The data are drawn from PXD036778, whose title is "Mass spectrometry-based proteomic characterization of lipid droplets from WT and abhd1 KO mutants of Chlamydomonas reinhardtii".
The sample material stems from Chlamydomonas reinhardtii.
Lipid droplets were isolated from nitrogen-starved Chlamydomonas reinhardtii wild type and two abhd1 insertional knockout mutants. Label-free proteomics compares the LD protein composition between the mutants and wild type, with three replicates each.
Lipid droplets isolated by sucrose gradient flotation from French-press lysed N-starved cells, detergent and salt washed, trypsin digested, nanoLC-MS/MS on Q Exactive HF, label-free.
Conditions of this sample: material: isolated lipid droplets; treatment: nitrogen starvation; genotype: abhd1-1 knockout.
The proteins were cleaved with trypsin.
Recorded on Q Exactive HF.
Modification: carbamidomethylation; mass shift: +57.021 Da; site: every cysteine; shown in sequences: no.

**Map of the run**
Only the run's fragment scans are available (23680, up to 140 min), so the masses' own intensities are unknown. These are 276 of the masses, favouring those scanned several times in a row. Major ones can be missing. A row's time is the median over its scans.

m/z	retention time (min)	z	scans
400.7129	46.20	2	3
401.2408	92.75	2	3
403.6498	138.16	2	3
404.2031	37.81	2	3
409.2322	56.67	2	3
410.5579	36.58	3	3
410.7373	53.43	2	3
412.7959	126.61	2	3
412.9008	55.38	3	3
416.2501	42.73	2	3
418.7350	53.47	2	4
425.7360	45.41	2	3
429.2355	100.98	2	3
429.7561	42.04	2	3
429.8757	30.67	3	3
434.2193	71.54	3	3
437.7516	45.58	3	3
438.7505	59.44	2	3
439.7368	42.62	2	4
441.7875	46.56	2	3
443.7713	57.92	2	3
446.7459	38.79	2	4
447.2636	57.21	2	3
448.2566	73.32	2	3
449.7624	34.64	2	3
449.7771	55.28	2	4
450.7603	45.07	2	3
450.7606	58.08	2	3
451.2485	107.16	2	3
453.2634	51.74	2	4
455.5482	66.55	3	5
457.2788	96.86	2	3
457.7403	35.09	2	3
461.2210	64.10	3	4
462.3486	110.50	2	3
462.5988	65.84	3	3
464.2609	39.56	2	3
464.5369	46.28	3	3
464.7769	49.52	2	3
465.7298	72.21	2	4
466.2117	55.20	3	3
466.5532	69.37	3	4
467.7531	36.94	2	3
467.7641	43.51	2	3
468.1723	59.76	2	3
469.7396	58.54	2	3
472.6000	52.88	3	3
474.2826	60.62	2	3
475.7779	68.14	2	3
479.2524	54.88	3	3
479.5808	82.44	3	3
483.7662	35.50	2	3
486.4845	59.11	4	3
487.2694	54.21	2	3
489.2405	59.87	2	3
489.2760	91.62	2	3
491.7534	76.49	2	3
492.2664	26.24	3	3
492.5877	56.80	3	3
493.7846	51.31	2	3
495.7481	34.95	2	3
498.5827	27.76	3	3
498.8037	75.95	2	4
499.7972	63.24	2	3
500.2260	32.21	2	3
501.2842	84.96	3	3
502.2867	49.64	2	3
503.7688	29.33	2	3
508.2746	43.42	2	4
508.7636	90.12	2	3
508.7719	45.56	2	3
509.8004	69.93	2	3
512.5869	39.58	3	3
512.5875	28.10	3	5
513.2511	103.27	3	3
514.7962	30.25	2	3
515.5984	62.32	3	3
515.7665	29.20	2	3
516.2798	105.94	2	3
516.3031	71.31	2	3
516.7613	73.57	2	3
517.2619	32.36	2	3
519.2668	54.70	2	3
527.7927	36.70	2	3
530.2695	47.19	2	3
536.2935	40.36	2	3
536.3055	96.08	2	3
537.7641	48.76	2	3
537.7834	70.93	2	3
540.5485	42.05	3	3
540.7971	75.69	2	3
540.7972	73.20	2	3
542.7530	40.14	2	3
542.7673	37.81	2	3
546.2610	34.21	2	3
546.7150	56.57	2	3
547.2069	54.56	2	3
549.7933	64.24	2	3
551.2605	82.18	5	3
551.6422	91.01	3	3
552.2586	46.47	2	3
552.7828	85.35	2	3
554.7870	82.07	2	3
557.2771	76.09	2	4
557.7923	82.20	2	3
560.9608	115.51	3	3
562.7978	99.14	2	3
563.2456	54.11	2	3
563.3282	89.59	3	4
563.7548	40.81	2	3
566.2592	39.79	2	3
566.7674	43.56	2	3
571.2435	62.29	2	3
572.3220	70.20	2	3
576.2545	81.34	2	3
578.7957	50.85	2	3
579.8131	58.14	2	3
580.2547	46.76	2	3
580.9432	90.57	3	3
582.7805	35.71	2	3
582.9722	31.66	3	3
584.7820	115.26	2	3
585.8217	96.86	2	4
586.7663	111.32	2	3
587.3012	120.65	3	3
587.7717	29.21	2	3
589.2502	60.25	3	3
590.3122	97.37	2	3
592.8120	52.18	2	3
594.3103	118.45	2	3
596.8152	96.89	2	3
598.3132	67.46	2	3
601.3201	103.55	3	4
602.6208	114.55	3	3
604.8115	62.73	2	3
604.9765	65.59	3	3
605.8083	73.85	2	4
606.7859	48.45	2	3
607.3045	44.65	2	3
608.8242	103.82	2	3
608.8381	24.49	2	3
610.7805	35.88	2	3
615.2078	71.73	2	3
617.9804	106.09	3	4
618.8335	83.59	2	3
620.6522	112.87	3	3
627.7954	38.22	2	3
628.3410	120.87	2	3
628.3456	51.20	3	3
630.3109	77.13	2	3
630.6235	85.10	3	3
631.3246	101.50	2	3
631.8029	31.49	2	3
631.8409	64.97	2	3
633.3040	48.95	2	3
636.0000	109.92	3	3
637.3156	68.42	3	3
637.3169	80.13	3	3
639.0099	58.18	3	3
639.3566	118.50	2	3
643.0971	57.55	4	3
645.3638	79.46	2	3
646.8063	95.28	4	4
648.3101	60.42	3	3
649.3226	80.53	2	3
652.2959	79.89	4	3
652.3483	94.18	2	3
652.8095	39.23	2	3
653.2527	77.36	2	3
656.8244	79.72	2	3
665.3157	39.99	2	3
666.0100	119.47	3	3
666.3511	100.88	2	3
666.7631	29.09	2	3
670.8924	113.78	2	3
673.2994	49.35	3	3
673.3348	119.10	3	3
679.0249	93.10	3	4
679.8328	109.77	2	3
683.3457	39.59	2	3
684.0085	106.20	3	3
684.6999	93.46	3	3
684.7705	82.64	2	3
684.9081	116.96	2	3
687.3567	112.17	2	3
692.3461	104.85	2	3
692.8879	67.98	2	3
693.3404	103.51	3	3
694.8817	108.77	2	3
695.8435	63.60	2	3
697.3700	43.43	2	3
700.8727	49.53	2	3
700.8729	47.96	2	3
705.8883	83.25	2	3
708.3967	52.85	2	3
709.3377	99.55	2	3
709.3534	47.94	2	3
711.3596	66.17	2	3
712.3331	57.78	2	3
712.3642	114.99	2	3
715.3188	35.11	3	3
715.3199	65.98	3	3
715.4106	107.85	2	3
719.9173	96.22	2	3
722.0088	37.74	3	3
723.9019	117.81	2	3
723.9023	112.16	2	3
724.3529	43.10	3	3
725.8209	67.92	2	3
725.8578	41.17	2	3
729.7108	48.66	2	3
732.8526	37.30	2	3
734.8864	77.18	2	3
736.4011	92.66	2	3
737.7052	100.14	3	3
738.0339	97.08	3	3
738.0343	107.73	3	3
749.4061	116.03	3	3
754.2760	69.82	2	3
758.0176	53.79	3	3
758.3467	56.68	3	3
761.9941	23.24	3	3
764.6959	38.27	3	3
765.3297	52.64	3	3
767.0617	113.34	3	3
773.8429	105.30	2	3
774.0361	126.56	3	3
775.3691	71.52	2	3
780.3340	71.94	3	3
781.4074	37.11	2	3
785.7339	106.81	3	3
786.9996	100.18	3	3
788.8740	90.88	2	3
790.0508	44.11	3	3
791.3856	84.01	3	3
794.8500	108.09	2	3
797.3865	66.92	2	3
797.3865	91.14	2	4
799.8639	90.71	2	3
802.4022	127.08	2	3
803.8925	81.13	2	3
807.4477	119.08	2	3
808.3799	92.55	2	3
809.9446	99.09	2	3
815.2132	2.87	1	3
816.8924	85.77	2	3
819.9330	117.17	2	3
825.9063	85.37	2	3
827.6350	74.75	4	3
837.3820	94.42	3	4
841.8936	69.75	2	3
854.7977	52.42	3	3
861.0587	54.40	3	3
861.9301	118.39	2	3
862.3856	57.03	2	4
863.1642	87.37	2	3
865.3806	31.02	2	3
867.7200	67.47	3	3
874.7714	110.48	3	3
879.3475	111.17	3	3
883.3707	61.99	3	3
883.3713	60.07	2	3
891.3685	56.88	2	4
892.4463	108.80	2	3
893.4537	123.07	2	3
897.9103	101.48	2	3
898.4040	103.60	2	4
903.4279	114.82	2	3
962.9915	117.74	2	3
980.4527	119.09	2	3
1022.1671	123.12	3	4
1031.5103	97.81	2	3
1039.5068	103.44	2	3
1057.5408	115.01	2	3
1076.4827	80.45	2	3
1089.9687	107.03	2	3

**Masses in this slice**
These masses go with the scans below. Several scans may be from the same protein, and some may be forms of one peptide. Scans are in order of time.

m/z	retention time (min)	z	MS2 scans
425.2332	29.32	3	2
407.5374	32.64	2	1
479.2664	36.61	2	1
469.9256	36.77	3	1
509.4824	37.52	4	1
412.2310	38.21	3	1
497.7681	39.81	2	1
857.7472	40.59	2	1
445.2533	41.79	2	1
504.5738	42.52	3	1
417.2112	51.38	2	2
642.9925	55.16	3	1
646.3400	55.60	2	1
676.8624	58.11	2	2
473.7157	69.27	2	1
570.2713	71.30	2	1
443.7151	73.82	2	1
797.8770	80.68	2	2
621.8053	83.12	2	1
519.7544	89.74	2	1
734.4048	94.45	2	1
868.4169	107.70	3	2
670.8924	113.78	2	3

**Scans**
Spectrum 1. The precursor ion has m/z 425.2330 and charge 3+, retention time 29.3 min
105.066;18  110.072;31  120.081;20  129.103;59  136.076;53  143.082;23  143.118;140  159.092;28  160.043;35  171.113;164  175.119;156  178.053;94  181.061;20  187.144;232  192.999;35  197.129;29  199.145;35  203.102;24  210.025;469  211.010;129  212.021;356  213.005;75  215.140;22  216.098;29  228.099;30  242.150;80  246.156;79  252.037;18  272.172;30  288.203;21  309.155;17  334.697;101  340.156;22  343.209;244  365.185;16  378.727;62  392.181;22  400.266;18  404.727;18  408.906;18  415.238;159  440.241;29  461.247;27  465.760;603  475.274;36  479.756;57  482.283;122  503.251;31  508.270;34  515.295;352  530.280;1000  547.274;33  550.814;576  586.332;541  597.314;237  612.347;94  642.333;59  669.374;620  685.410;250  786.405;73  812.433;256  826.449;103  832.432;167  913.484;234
Putative IDs:
1. TITEGLRQEAR - high
Source protein: Guanylate kinase 1 (CHLRE_09g394102v5, A0A2K3DEF1)
Assigned peaks:
530.280	y9 2+
812.433	y7-NH3
597.314	b6-H2O
187.144	a2
415.238	y7 2+
175.119	y1
246.156	y2
642.333	y5-NH3
479.756	y8 2+
503.251	y4
197.129	b2-H2O
215.140	b2

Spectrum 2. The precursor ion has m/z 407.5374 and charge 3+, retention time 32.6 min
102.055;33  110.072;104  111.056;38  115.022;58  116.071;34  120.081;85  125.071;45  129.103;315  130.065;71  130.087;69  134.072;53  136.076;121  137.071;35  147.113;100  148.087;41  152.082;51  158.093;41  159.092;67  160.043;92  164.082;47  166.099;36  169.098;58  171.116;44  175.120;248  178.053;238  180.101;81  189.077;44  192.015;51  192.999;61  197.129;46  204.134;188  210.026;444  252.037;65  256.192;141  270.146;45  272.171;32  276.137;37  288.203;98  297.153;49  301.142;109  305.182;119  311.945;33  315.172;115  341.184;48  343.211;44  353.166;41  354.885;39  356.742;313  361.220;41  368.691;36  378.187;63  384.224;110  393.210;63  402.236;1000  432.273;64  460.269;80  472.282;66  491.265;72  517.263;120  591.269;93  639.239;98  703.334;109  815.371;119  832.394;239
Putative IDs:
1. IM[+15.9949]KEWDPTGK - high
Source protein: 40S ribosomal protein S3 (CHLRE_02g102250v5, A0A2K3E2C7)
Assigned peaks:
402.236	y4
129.103	y1-H2O
204.134	y2
517.263	y5
305.182	y3
384.224	y4-H2O
703.334	y6
147.113	y1
130.087	y1-NH3
159.092	imm W
197.129	b2-CH4SO
102.055	imm E

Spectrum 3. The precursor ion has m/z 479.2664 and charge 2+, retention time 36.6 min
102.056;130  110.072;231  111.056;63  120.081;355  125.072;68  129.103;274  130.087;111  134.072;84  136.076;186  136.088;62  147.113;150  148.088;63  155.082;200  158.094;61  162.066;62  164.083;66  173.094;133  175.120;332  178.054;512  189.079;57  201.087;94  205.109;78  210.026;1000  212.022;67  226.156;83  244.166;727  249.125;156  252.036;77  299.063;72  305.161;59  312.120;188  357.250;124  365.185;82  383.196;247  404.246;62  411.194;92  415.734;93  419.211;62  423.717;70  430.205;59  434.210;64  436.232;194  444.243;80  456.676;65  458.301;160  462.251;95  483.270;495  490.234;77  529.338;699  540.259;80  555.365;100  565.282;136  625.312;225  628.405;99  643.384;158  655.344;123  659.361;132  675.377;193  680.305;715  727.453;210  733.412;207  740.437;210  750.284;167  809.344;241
Putative IDs:
1. EAEVATLPK - high
Source protein: Guanylate kinase 1 (CHLRE_09g394102v5, A0A2K3DEF1)
Assigned peaks:
244.166	y2
529.338	y5
129.103	y1-H2O
312.120	b3-H2O
458.301	y4
147.113	y1
173.094	a2
102.056	a1
357.250	y3
130.087	y1-NH3
628.405	y6
201.087	b2
411.194	b4-H2O
226.156	y2-H2O

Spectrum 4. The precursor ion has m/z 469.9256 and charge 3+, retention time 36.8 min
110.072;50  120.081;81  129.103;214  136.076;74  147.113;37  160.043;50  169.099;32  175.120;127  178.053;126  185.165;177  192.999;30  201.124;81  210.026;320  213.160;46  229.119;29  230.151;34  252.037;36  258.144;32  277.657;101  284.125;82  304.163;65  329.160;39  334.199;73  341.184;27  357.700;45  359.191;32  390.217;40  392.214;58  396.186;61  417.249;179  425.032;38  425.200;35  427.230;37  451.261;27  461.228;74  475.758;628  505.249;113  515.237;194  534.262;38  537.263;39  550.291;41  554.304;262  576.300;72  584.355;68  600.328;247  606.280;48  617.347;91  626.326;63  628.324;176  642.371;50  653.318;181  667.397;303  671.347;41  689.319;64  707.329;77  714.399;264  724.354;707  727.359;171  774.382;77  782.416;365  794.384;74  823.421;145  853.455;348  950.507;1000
Putative IDs:
1. TKEVPADLHIER - high
Source protein: DUF1214 domain-containing protein (CHLRE_01g018450v5, A0A2K3E602)
Assigned peaks:
950.507	y8
724.354	b7-NH3
475.758	y8 2+
782.416	y6
853.455	y7
667.397	y5
554.304	y4
417.249	y3
175.120	y1
277.657	y4 2+
284.125	internal-PAD
201.124	internal-EV-CO
334.199	y5 2+
304.163	y2
110.072	imm H
427.230	y7 2+
230.151	b2
258.144	internal-KE
169.099	internal-PA
359.191	b3
229.119	internal-EV
341.184	b3-H2O

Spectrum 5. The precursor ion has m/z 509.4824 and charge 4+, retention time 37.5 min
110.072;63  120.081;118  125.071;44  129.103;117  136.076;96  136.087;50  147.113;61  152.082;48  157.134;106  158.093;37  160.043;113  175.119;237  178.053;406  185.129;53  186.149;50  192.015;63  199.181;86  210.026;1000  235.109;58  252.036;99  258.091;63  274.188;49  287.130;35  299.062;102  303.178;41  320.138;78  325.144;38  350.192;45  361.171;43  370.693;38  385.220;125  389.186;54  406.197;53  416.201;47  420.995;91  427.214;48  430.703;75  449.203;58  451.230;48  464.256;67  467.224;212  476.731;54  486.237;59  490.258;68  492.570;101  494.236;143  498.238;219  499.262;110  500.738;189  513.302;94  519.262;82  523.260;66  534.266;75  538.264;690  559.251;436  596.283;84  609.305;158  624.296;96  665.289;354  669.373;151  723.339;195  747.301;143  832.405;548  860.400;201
Putative IDs:
1. GATHADAVHPCPDPAAYER - fairly high
Source protein: AB hydrolase-1 domain-containing protein (CHLRE_11g481250v5, A0A2K3D8Q3)
Assigned peaks:
538.264	y4
832.405	a9
559.251	b11 2+
665.289	b13 2+
175.119	y1
467.224	y3
860.400	b9
723.339	b8
609.305	y5
136.076	imm Y
430.703	b9 2+
110.072	imm H
158.093	y1-NH3
287.130	y2-NH3

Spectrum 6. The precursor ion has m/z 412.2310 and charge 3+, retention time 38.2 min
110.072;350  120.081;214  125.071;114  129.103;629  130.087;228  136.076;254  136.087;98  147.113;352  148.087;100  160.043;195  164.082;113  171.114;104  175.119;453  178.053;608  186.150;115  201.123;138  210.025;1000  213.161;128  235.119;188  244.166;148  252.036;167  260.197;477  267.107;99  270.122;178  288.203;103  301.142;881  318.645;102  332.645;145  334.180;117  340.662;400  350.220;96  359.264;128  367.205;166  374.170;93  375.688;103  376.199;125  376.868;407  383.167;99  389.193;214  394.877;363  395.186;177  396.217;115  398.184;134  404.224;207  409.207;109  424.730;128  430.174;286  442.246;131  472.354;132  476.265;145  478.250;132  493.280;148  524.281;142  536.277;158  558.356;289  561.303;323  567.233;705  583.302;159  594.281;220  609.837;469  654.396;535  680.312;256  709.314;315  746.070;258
Putative IDs: none found

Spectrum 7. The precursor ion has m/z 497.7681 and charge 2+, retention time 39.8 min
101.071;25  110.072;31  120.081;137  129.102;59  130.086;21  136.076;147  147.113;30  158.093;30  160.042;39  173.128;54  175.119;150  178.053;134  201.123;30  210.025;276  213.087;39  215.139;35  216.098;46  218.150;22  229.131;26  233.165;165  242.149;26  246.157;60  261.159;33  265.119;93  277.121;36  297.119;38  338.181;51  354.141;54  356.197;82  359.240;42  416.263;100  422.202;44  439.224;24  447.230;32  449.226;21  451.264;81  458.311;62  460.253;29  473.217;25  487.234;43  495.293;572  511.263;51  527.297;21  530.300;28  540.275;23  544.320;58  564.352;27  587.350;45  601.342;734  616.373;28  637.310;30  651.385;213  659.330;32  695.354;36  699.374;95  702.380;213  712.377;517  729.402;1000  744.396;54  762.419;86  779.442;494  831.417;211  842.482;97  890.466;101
Putative IDs:
1. SQQSLLYR - fairly high
Source protein: NAD-dependent epimerase/dehydratase domain-containing protein (CHLRE_16g650000v5, A8J9I9)
Assigned peaks:
779.442	y6
651.385	y5
175.119	y1
136.076	imm Y
890.466	y7-NH3
762.419	y6-NH3
451.264	y3
338.181	y2
216.098	b2
158.093	y1-NH3
564.352	y4
101.071	imm Q

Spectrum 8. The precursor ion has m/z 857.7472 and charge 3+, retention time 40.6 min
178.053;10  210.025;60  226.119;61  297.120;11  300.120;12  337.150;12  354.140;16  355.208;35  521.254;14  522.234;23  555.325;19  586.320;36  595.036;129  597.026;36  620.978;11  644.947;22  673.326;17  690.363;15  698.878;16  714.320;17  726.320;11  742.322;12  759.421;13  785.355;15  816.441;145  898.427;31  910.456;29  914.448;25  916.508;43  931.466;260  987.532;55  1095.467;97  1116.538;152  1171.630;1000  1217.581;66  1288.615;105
Putative IDs:
1. QGQGPAGSDKADVAATGQN[+0.9840]GGFTVHAK isolated at M+1 - fairly high
Source protein: Phospholipid/glycerol acyltransferase domain-containing protein (CHLRE_17g707300v5, A0A2K3CPD5)
Assigned peaks:
931.466	y9
1116.538	y11
816.441	y8
1288.615	y13
1095.467	b12-NH3
1217.581	y12
226.119	internal-GPA
355.208	y3
914.448	y9-NH3
522.234	b6-NH3
555.325	y5
354.140	b4-NH3
521.254	b6-H2O
759.421	y7
297.120	b3-NH3

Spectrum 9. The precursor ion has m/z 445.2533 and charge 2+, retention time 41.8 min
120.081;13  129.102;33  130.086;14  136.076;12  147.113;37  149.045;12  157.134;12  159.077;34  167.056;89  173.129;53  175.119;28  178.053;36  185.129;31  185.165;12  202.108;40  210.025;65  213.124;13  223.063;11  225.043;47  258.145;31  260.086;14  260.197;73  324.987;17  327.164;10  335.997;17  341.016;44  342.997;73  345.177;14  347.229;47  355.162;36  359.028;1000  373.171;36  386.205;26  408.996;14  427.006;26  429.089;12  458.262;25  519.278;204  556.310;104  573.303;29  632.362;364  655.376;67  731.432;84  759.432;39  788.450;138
Putative IDs:
1. TGVLGDSIK - high
Source protein: Large ribosomal subunit protein eL22 (CHLRE_07g357850v5, A8JI94)
Assigned peaks:
632.362	y6
519.278	y5
788.450	y8
731.432	y7
260.197	y2
347.229	y3
147.113	y1
373.171	internal-LGDS
159.077	b2
129.102	y1-H2O
258.145	b3
130.086	y1-NH3
260.086	internal-GDS

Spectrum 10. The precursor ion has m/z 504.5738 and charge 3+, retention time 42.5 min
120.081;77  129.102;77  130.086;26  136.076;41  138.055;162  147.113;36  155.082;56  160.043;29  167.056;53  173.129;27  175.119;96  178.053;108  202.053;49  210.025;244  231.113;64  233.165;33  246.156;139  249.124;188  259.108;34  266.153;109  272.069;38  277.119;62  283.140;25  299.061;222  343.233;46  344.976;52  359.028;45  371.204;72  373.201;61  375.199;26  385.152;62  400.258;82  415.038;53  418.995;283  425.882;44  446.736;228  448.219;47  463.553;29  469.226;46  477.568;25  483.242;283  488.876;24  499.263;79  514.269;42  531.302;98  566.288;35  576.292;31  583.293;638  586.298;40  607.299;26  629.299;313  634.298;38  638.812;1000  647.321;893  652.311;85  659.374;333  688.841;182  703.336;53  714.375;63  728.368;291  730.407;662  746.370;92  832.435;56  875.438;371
Putative IDs:
1. AM[+15.9949]QCLFVDREAR - high
Source protein: Phospholipid/glycerol acyltransferase domain-containing protein (CHLRE_17g707300v5, A0A2K3CPD5)
Assigned peaks:
638.812	y10-NH3 2+
647.321	y10 2+
583.293	y9 2+
875.438	y7-NH3
629.299	y5-NH3
728.368	y6-NH3
483.242	precursor-CH4SO 3+
446.736	y7 2+
246.156	y2
266.153	y4 2+
531.302	y4
175.119	y1
120.081	imm F
371.204	internal-VDR
373.201	y6 2+
155.082	b2-CH4SO
514.269	y4-NH3
375.199	y3
283.140	b3-CH4SO

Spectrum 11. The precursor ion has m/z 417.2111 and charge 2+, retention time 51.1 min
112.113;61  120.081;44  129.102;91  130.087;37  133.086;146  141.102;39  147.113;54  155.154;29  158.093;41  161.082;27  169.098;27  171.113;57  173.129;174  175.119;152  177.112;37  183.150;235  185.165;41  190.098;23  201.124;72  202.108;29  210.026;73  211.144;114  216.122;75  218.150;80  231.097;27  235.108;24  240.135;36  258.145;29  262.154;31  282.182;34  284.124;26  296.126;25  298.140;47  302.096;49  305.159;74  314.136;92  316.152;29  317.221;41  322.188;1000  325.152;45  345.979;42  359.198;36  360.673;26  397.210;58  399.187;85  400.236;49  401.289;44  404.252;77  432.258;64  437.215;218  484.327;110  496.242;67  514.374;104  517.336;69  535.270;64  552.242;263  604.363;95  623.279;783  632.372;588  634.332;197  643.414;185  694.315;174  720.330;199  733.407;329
Putative IDs:
1. IPADDFR - high
Source protein: Peptidase M20 dimerisation domain-containing protein (CHLRE_12g508500v5, A8IKB4)
Assigned peaks:
322.188	y2
623.279	y5
552.242	y4
183.150	a2
437.215	y3
720.330	y6
175.119	y1
211.144	b2
305.159	y2-NH3
397.210	b4
302.096	internal-ADD
120.081	imm F
158.093	y1-NH3
141.102	internal-PA-CO
282.182	b3
169.098	internal-PA
284.124	internal-PAD
360.673	y6 2+

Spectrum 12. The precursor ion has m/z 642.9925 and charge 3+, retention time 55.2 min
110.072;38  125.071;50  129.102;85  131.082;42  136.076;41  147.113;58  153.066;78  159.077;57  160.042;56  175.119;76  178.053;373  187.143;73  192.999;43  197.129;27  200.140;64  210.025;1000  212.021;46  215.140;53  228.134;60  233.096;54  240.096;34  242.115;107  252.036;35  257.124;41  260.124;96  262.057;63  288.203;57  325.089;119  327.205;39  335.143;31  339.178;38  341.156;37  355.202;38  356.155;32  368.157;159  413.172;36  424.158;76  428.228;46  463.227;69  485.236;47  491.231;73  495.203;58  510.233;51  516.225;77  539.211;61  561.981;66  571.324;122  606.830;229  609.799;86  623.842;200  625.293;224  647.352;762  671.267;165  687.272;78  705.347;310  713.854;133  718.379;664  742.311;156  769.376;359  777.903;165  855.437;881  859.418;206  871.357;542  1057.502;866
Putative IDs: none found

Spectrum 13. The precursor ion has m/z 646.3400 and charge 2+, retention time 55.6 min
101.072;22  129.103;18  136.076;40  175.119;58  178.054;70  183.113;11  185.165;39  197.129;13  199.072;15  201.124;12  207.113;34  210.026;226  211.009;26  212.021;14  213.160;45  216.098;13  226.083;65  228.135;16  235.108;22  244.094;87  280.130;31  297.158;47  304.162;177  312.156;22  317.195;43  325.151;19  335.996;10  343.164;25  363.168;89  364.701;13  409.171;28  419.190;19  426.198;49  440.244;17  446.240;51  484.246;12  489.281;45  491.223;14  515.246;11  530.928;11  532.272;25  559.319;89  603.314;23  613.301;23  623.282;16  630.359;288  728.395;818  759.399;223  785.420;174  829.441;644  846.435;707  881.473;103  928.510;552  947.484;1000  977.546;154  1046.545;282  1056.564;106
Putative IDs:
1. YAQVTPVIDER isolated at M+1 - fairly high
Source protein: formate C-acetyltransferase (CHLRE_01g044800v5, A0A2K3E7P1)
Assigned peaks:
728.395	y6
829.441	y7
928.510	y8
759.399	b7
304.162	y2
1056.564	y9
363.168	b3
175.119	y1
213.160	internal-VI
136.076	imm Y
185.165	internal-VI-CO
207.113	a2
532.272	y4
101.072	imm Q
235.108	b2
419.190	y3
228.135	internal-QV
197.129	internal-PV
364.701	y6 2+
201.124	internal-VT
515.246	y4-NH3
183.113	internal-VT-H2O
Apparently also in the isolation window: ENVTSEALEAAR, charge 2, m/z 645.32; its peaks: b2 244.094, y3 317.195, b3 343.164, y5 559.319, y6 630.359, y8 846.435, y9 947.484, y10 1046.545

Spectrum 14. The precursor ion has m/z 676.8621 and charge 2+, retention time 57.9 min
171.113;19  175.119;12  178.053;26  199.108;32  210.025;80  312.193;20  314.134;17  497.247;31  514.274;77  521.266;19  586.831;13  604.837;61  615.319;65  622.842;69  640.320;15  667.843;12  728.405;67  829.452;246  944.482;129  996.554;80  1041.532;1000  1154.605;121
Putative IDs:
1. TPLPDTLTPNQR - high
Source protein: BAP29/BAP31 transmembrane domain-containing protein (CHLRE_01g018600v5, A0A2K3E5Z9)
Assigned peaks:
1041.532	y9
829.452	y7
944.482	y8
1154.605	y10
514.274	y4
728.405	y6
615.319	y5
199.108	b2
497.247	y4-NH3
312.193	b3
521.266	y9 2+
171.113	a2
314.134	internal-PDT
175.119	y1

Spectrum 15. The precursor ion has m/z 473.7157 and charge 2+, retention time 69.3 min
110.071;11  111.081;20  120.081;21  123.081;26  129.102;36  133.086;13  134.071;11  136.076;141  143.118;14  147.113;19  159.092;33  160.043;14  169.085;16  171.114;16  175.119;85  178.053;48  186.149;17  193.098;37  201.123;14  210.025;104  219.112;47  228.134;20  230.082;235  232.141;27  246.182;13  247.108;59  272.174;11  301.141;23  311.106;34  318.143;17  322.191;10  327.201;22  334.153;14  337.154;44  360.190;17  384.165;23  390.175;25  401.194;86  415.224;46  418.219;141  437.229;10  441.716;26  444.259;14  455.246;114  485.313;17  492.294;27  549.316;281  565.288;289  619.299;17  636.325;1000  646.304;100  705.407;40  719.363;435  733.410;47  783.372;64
Putative IDs:
1. YM[+15.9949]AFWGR - high
Source protein: Phospholipid/glycerol acyltransferase domain-containing protein (CHLRE_17g707300v5, A0A2K3CPD5)
Assigned peaks:
636.325	y5
719.363	y6-CH4SO
565.288	y4
136.076	imm Y
418.219	y3
401.194	y3-NH3
175.119	y1
247.108	b2-CH4SO
219.112	internal-AF
311.106	b2
159.092	imm W
232.141	y2
441.716	precursor-CH4SO 2+
120.081	imm F
318.143	b3-CH4SO
619.299	y5-NH3
334.153	internal-FW

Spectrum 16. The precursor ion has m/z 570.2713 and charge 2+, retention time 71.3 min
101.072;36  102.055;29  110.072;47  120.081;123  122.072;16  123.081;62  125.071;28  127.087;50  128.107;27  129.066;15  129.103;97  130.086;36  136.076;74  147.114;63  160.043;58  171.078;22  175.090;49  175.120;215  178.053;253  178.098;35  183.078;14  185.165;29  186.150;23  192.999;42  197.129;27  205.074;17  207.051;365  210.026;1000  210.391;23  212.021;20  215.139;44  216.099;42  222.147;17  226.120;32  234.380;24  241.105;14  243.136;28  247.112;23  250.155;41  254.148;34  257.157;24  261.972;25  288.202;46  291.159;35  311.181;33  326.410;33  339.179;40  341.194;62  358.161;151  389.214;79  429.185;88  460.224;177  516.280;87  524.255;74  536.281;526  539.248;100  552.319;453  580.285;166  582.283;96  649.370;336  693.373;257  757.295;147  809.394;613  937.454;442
Putative IDs:
1. AMQCLFVDR - high
Source protein: Phospholipid/glycerol acyltransferase domain-containing protein (CHLRE_17g707300v5, A0A2K3CPD5)
Assigned peaks:
809.394	y6
536.281	y4
937.454	y7
649.370	y5
175.120	y1
460.224	y7-H2O 2+
120.081	imm F
389.214	y3
175.090	a2
101.072	imm Q

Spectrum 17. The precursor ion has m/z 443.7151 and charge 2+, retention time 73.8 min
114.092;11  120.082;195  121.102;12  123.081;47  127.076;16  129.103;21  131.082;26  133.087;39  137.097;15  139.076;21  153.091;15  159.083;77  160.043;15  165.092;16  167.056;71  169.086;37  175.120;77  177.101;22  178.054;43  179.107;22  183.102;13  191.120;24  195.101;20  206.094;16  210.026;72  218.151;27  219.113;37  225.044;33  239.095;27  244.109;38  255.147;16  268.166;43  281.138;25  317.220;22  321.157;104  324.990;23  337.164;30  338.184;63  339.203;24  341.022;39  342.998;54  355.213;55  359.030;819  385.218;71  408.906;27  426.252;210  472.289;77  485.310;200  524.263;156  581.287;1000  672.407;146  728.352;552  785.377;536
Putative IDs:
1. TGFGWYR - high
Source protein: RING-type domain-containing protein (CHLRE_06g305550v5, A0A2K3DRB1)
Assigned peaks:
581.287	y4
728.352	y5
785.377	y6
120.082	imm F
524.263	y3
321.157	y2-NH3
175.120	y1
338.184	y2
244.109	internal-GW
131.082	a2

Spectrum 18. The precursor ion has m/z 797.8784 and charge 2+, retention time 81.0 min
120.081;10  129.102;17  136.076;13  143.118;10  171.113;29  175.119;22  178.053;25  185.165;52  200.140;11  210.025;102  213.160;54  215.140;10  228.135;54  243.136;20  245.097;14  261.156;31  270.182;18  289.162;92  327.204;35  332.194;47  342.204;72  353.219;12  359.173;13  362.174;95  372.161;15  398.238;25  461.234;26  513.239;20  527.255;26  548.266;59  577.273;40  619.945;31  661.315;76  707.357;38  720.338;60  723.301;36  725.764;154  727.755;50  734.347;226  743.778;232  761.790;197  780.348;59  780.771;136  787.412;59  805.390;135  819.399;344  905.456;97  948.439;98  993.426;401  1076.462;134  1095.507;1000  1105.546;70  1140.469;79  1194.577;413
Putative IDs:
1. VLELM[+15.9949]GSDWSEAGGK - fairly high
Source protein: Peptidase M20 dimerisation domain-containing protein (CHLRE_12g508500v5, A8IKB4)
Assigned peaks:
993.426	y10
734.347	y7
1076.462	y11-CH4SO
1140.469	y11
342.204	b3
548.266	y6
213.160	b2
185.165	a2
332.194	y4
261.156	y3
461.234	y5
129.102	y1-H2O
Apparently also in the isolation window: AVVQVFEGTSGIDNR, charge 2, m/z 796.41; its peaks: b2 171.113, y1 175.119, b3 270.182, y2 289.162, b4 398.238, y8 819.399, y9 948.439, y10 1095.507, y11 1194.577

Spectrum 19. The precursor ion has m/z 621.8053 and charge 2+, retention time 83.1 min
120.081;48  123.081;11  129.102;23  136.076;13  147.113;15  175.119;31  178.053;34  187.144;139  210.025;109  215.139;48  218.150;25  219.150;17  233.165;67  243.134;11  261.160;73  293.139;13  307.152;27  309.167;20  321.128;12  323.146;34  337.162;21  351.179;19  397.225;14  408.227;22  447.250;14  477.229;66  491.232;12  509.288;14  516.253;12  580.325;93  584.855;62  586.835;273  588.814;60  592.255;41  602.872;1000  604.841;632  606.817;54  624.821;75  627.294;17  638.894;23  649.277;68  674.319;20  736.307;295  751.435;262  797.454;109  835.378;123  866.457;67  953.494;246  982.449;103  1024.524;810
Putative IDs:
1. FLFVSGN[+0.9840]GSDAK - high
Source protein: NAD-dependent epimerase/dehydratase domain-containing protein (CHLRE_16g650000v5, A8J9I9)
Assigned peaks:
736.307	y8
835.378	y9
982.449	y10
261.160	b2
649.277	y7
233.165	a2
477.229	y5
120.081	imm F
592.255	y6
218.150	y2
129.102	y1-H2O
408.227	b3
147.113	y1

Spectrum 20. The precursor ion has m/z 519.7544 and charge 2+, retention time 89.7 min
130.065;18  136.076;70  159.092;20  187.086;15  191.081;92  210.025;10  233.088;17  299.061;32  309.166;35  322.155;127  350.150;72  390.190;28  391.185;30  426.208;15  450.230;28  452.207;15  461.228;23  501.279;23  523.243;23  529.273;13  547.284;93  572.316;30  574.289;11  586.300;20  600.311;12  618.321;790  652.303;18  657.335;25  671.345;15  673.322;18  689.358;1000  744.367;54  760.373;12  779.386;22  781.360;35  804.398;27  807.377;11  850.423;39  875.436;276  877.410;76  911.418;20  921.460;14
Putative IDs: unidentified

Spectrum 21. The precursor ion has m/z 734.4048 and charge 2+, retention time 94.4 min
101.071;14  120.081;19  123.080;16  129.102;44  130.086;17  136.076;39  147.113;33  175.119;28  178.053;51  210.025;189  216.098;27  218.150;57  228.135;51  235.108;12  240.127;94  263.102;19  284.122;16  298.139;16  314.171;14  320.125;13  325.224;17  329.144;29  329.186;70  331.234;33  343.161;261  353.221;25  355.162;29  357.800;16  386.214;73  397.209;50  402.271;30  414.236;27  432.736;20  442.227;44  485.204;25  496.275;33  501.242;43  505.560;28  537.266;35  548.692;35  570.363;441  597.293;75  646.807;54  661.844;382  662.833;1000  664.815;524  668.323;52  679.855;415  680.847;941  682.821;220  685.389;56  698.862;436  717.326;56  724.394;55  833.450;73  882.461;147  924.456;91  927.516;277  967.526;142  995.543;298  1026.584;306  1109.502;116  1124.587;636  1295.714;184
Putative IDs:
1. LNDVVLEDPAAIAK - high
Source protein: NAD-dependent epimerase/dehydratase domain-containing protein (CHLRE_16g650000v5, A8J9I9)
Assigned peaks:
570.363	y6
1026.584	y10
927.516	y9
343.161	b3
218.150	y2
685.389	y7
228.135	b2
442.227	b4
129.102	y1-H2O
147.113	y1
331.234	y3
402.271	y4
414.236	a4
130.086	y1-NH3

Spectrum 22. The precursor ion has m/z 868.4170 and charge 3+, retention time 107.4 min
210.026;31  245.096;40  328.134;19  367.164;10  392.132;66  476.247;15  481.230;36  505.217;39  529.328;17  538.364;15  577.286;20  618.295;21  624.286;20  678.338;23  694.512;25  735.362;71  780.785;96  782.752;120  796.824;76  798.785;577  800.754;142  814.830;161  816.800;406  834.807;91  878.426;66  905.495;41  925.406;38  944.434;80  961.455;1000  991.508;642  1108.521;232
Putative IDs:
1. KYELGSAELPM[+15.9949]M[+15.9949]LFPEGTTTNNK - fairly high
Source protein: Phospholipid/glycerol acyltransferase domain-containing protein (CHLRE_17g707300v5, A0A2K3CPD5)
Assigned peaks:
961.455	y9
991.508	b9
1108.521	y10
944.434	y9-NH3
735.362	y7
878.426	b8
392.132	internal-PM[+15.9949]M[+15.9949]
245.096	internal-PM[+15.9949]
481.230	y9 2+
678.338	b6
618.295	b11 2+
577.286	y5
476.247	y4

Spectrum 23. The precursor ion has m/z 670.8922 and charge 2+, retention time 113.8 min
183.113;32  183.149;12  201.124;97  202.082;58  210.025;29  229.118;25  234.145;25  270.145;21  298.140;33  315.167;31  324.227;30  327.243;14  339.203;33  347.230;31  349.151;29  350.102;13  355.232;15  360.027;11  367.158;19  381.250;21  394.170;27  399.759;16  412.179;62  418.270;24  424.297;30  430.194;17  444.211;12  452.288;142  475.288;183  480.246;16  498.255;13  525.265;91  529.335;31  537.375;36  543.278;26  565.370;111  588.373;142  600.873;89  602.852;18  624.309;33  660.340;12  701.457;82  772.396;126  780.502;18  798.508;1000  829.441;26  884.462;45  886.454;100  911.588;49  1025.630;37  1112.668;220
Putative IDs:
1. EVSNLPLIGAISK - high
Source protein: Phospholipid/glycerol acyltransferase domain-containing protein (CHLRE_17g707300v5, A0A2K3CPD5)
Assigned peaks:
798.508	y8
1112.668	y11
475.288	y5
452.288	internal-PLIGA
588.373	y6
565.370	internal-PLIGAI
201.124	a2
525.265	b5-H2O
701.457	y7
412.179	b4-H2O
202.082	internal-SN
911.588	y9
1025.630	y10
298.140	b3-H2O
315.167	internal-SNL
347.230	y3
324.227	internal-LPL
543.278	b5
234.145	y2
229.118	b2
418.270	y4
381.250	internal-PLIG
780.502	y8-H2O
430.194	b4
399.759	y8 2+
355.232	internal-LIGA

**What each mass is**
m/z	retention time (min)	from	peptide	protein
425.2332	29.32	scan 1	TITEGLRQEAR	Guanylate kinase 1 (A0A2K3DEF1)
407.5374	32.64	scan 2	IM[+15.9949]KEWDPTGK	40S ribosomal protein S3 (A0A2K3E2C7)
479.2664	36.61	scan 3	EAEVATLPK	Guanylate kinase 1 (A0A2K3DEF1)
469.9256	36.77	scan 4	TKEVPADLHIER	DUF1214 domain-containing protein (A0A2K3E602)
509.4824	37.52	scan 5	GATHADAVHPCPDPAAYER	AB hydrolase-1 domain-containing protein (A0A2K3D8Q3)
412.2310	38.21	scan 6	not assigned	-
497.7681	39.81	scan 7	SQQSLLYR	NAD-dependent epimerase/dehydratase domain-containing protein (A8J9I9)
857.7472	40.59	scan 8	QGQGPAGSDKADVAATGQN[+0.9840]GGFTVHAK isolated at M+1	Phospholipid/glycerol acyltransferase domain-containing protein (A0A2K3CPD5)
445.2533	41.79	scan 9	TGVLGDSIK	Large ribosomal subunit protein eL22 (A8JI94)
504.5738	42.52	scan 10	AM[+15.9949]QCLFVDREAR	Phospholipid/glycerol acyltransferase domain-containing protein (A0A2K3CPD5)
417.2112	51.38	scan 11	IPADDFR	Peptidase M20 dimerisation domain-containing protein (A8IKB4)
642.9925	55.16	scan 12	not assigned	-
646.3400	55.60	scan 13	YAQVTPVIDER isolated at M+1	formate C-acetyltransferase (A0A2K3E7P1)
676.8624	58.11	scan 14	TPLPDTLTPNQR	BAP29/BAP31 transmembrane domain-containing protein (A0A2K3E5Z9)
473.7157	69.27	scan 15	YM[+15.9949]AFWGR	Phospholipid/glycerol acyltransferase domain-containing protein (A0A2K3CPD5)
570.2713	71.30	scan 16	AMQCLFVDR	Phospholipid/glycerol acyltransferase domain-containing protein (A0A2K3CPD5)
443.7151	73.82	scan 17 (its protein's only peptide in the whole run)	TGFGWYR	RING-type domain-containing protein (A0A2K3DRB1) (rests on one peptide)
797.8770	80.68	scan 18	VLELM[+15.9949]GSDWSEAGGK	Peptidase M20 dimerisation domain-containing protein (A8IKB4)
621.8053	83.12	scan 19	FLFVSGN[+0.9840]GSDAK	NAD-dependent epimerase/dehydratase domain-containing protein (A8J9I9)
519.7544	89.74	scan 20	not assigned	-
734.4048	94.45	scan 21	LNDVVLEDPAAIAK	NAD-dependent epimerase/dehydratase domain-containing protein (A8J9I9)
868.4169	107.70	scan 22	KYELGSAELPM[+15.9949]M[+15.9949]LFPEGTTTNNK	Phospholipid/glycerol acyltransferase domain-containing protein (A0A2K3CPD5)
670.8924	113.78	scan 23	EVSNLPLIGAISK	Phospholipid/glycerol acyltransferase domain-containing protein (A0A2K3CPD5)

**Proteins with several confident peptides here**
- Scans 1 and 3: 2 peptides of Guanylate kinase 1 (CHLRE_09g394102v5, A0A2K3DEF1). These scans cover residues 403-411 and 507-517 of its 592 residues.
- Scans 7, 19 and 21: 3 peptides of NAD-dependent epimerase/dehydratase domain-containing protein (CHLRE_16g650000v5, A8J9I9). These scans cover residues 45-58, 112-123 and 165-172 of its 233 residues.
- Scans 8, 10, 15, 16, 22 and 23: 6 peptides of Phospholipid/glycerol acyltransferase domain-containing protein (CHLRE_17g707300v5, A0A2K3CPD5). These scans cover residues 83-89, 157-181, 216-238 and 358-384 of its 386 residues.
- Scans 11 and 18: 2 peptides of Peptidase M20 dimerisation domain-containing protein (CHLRE_12g508500v5, A8IKB4). These scans cover residues 500-506 and 515-529 of its 537 residues.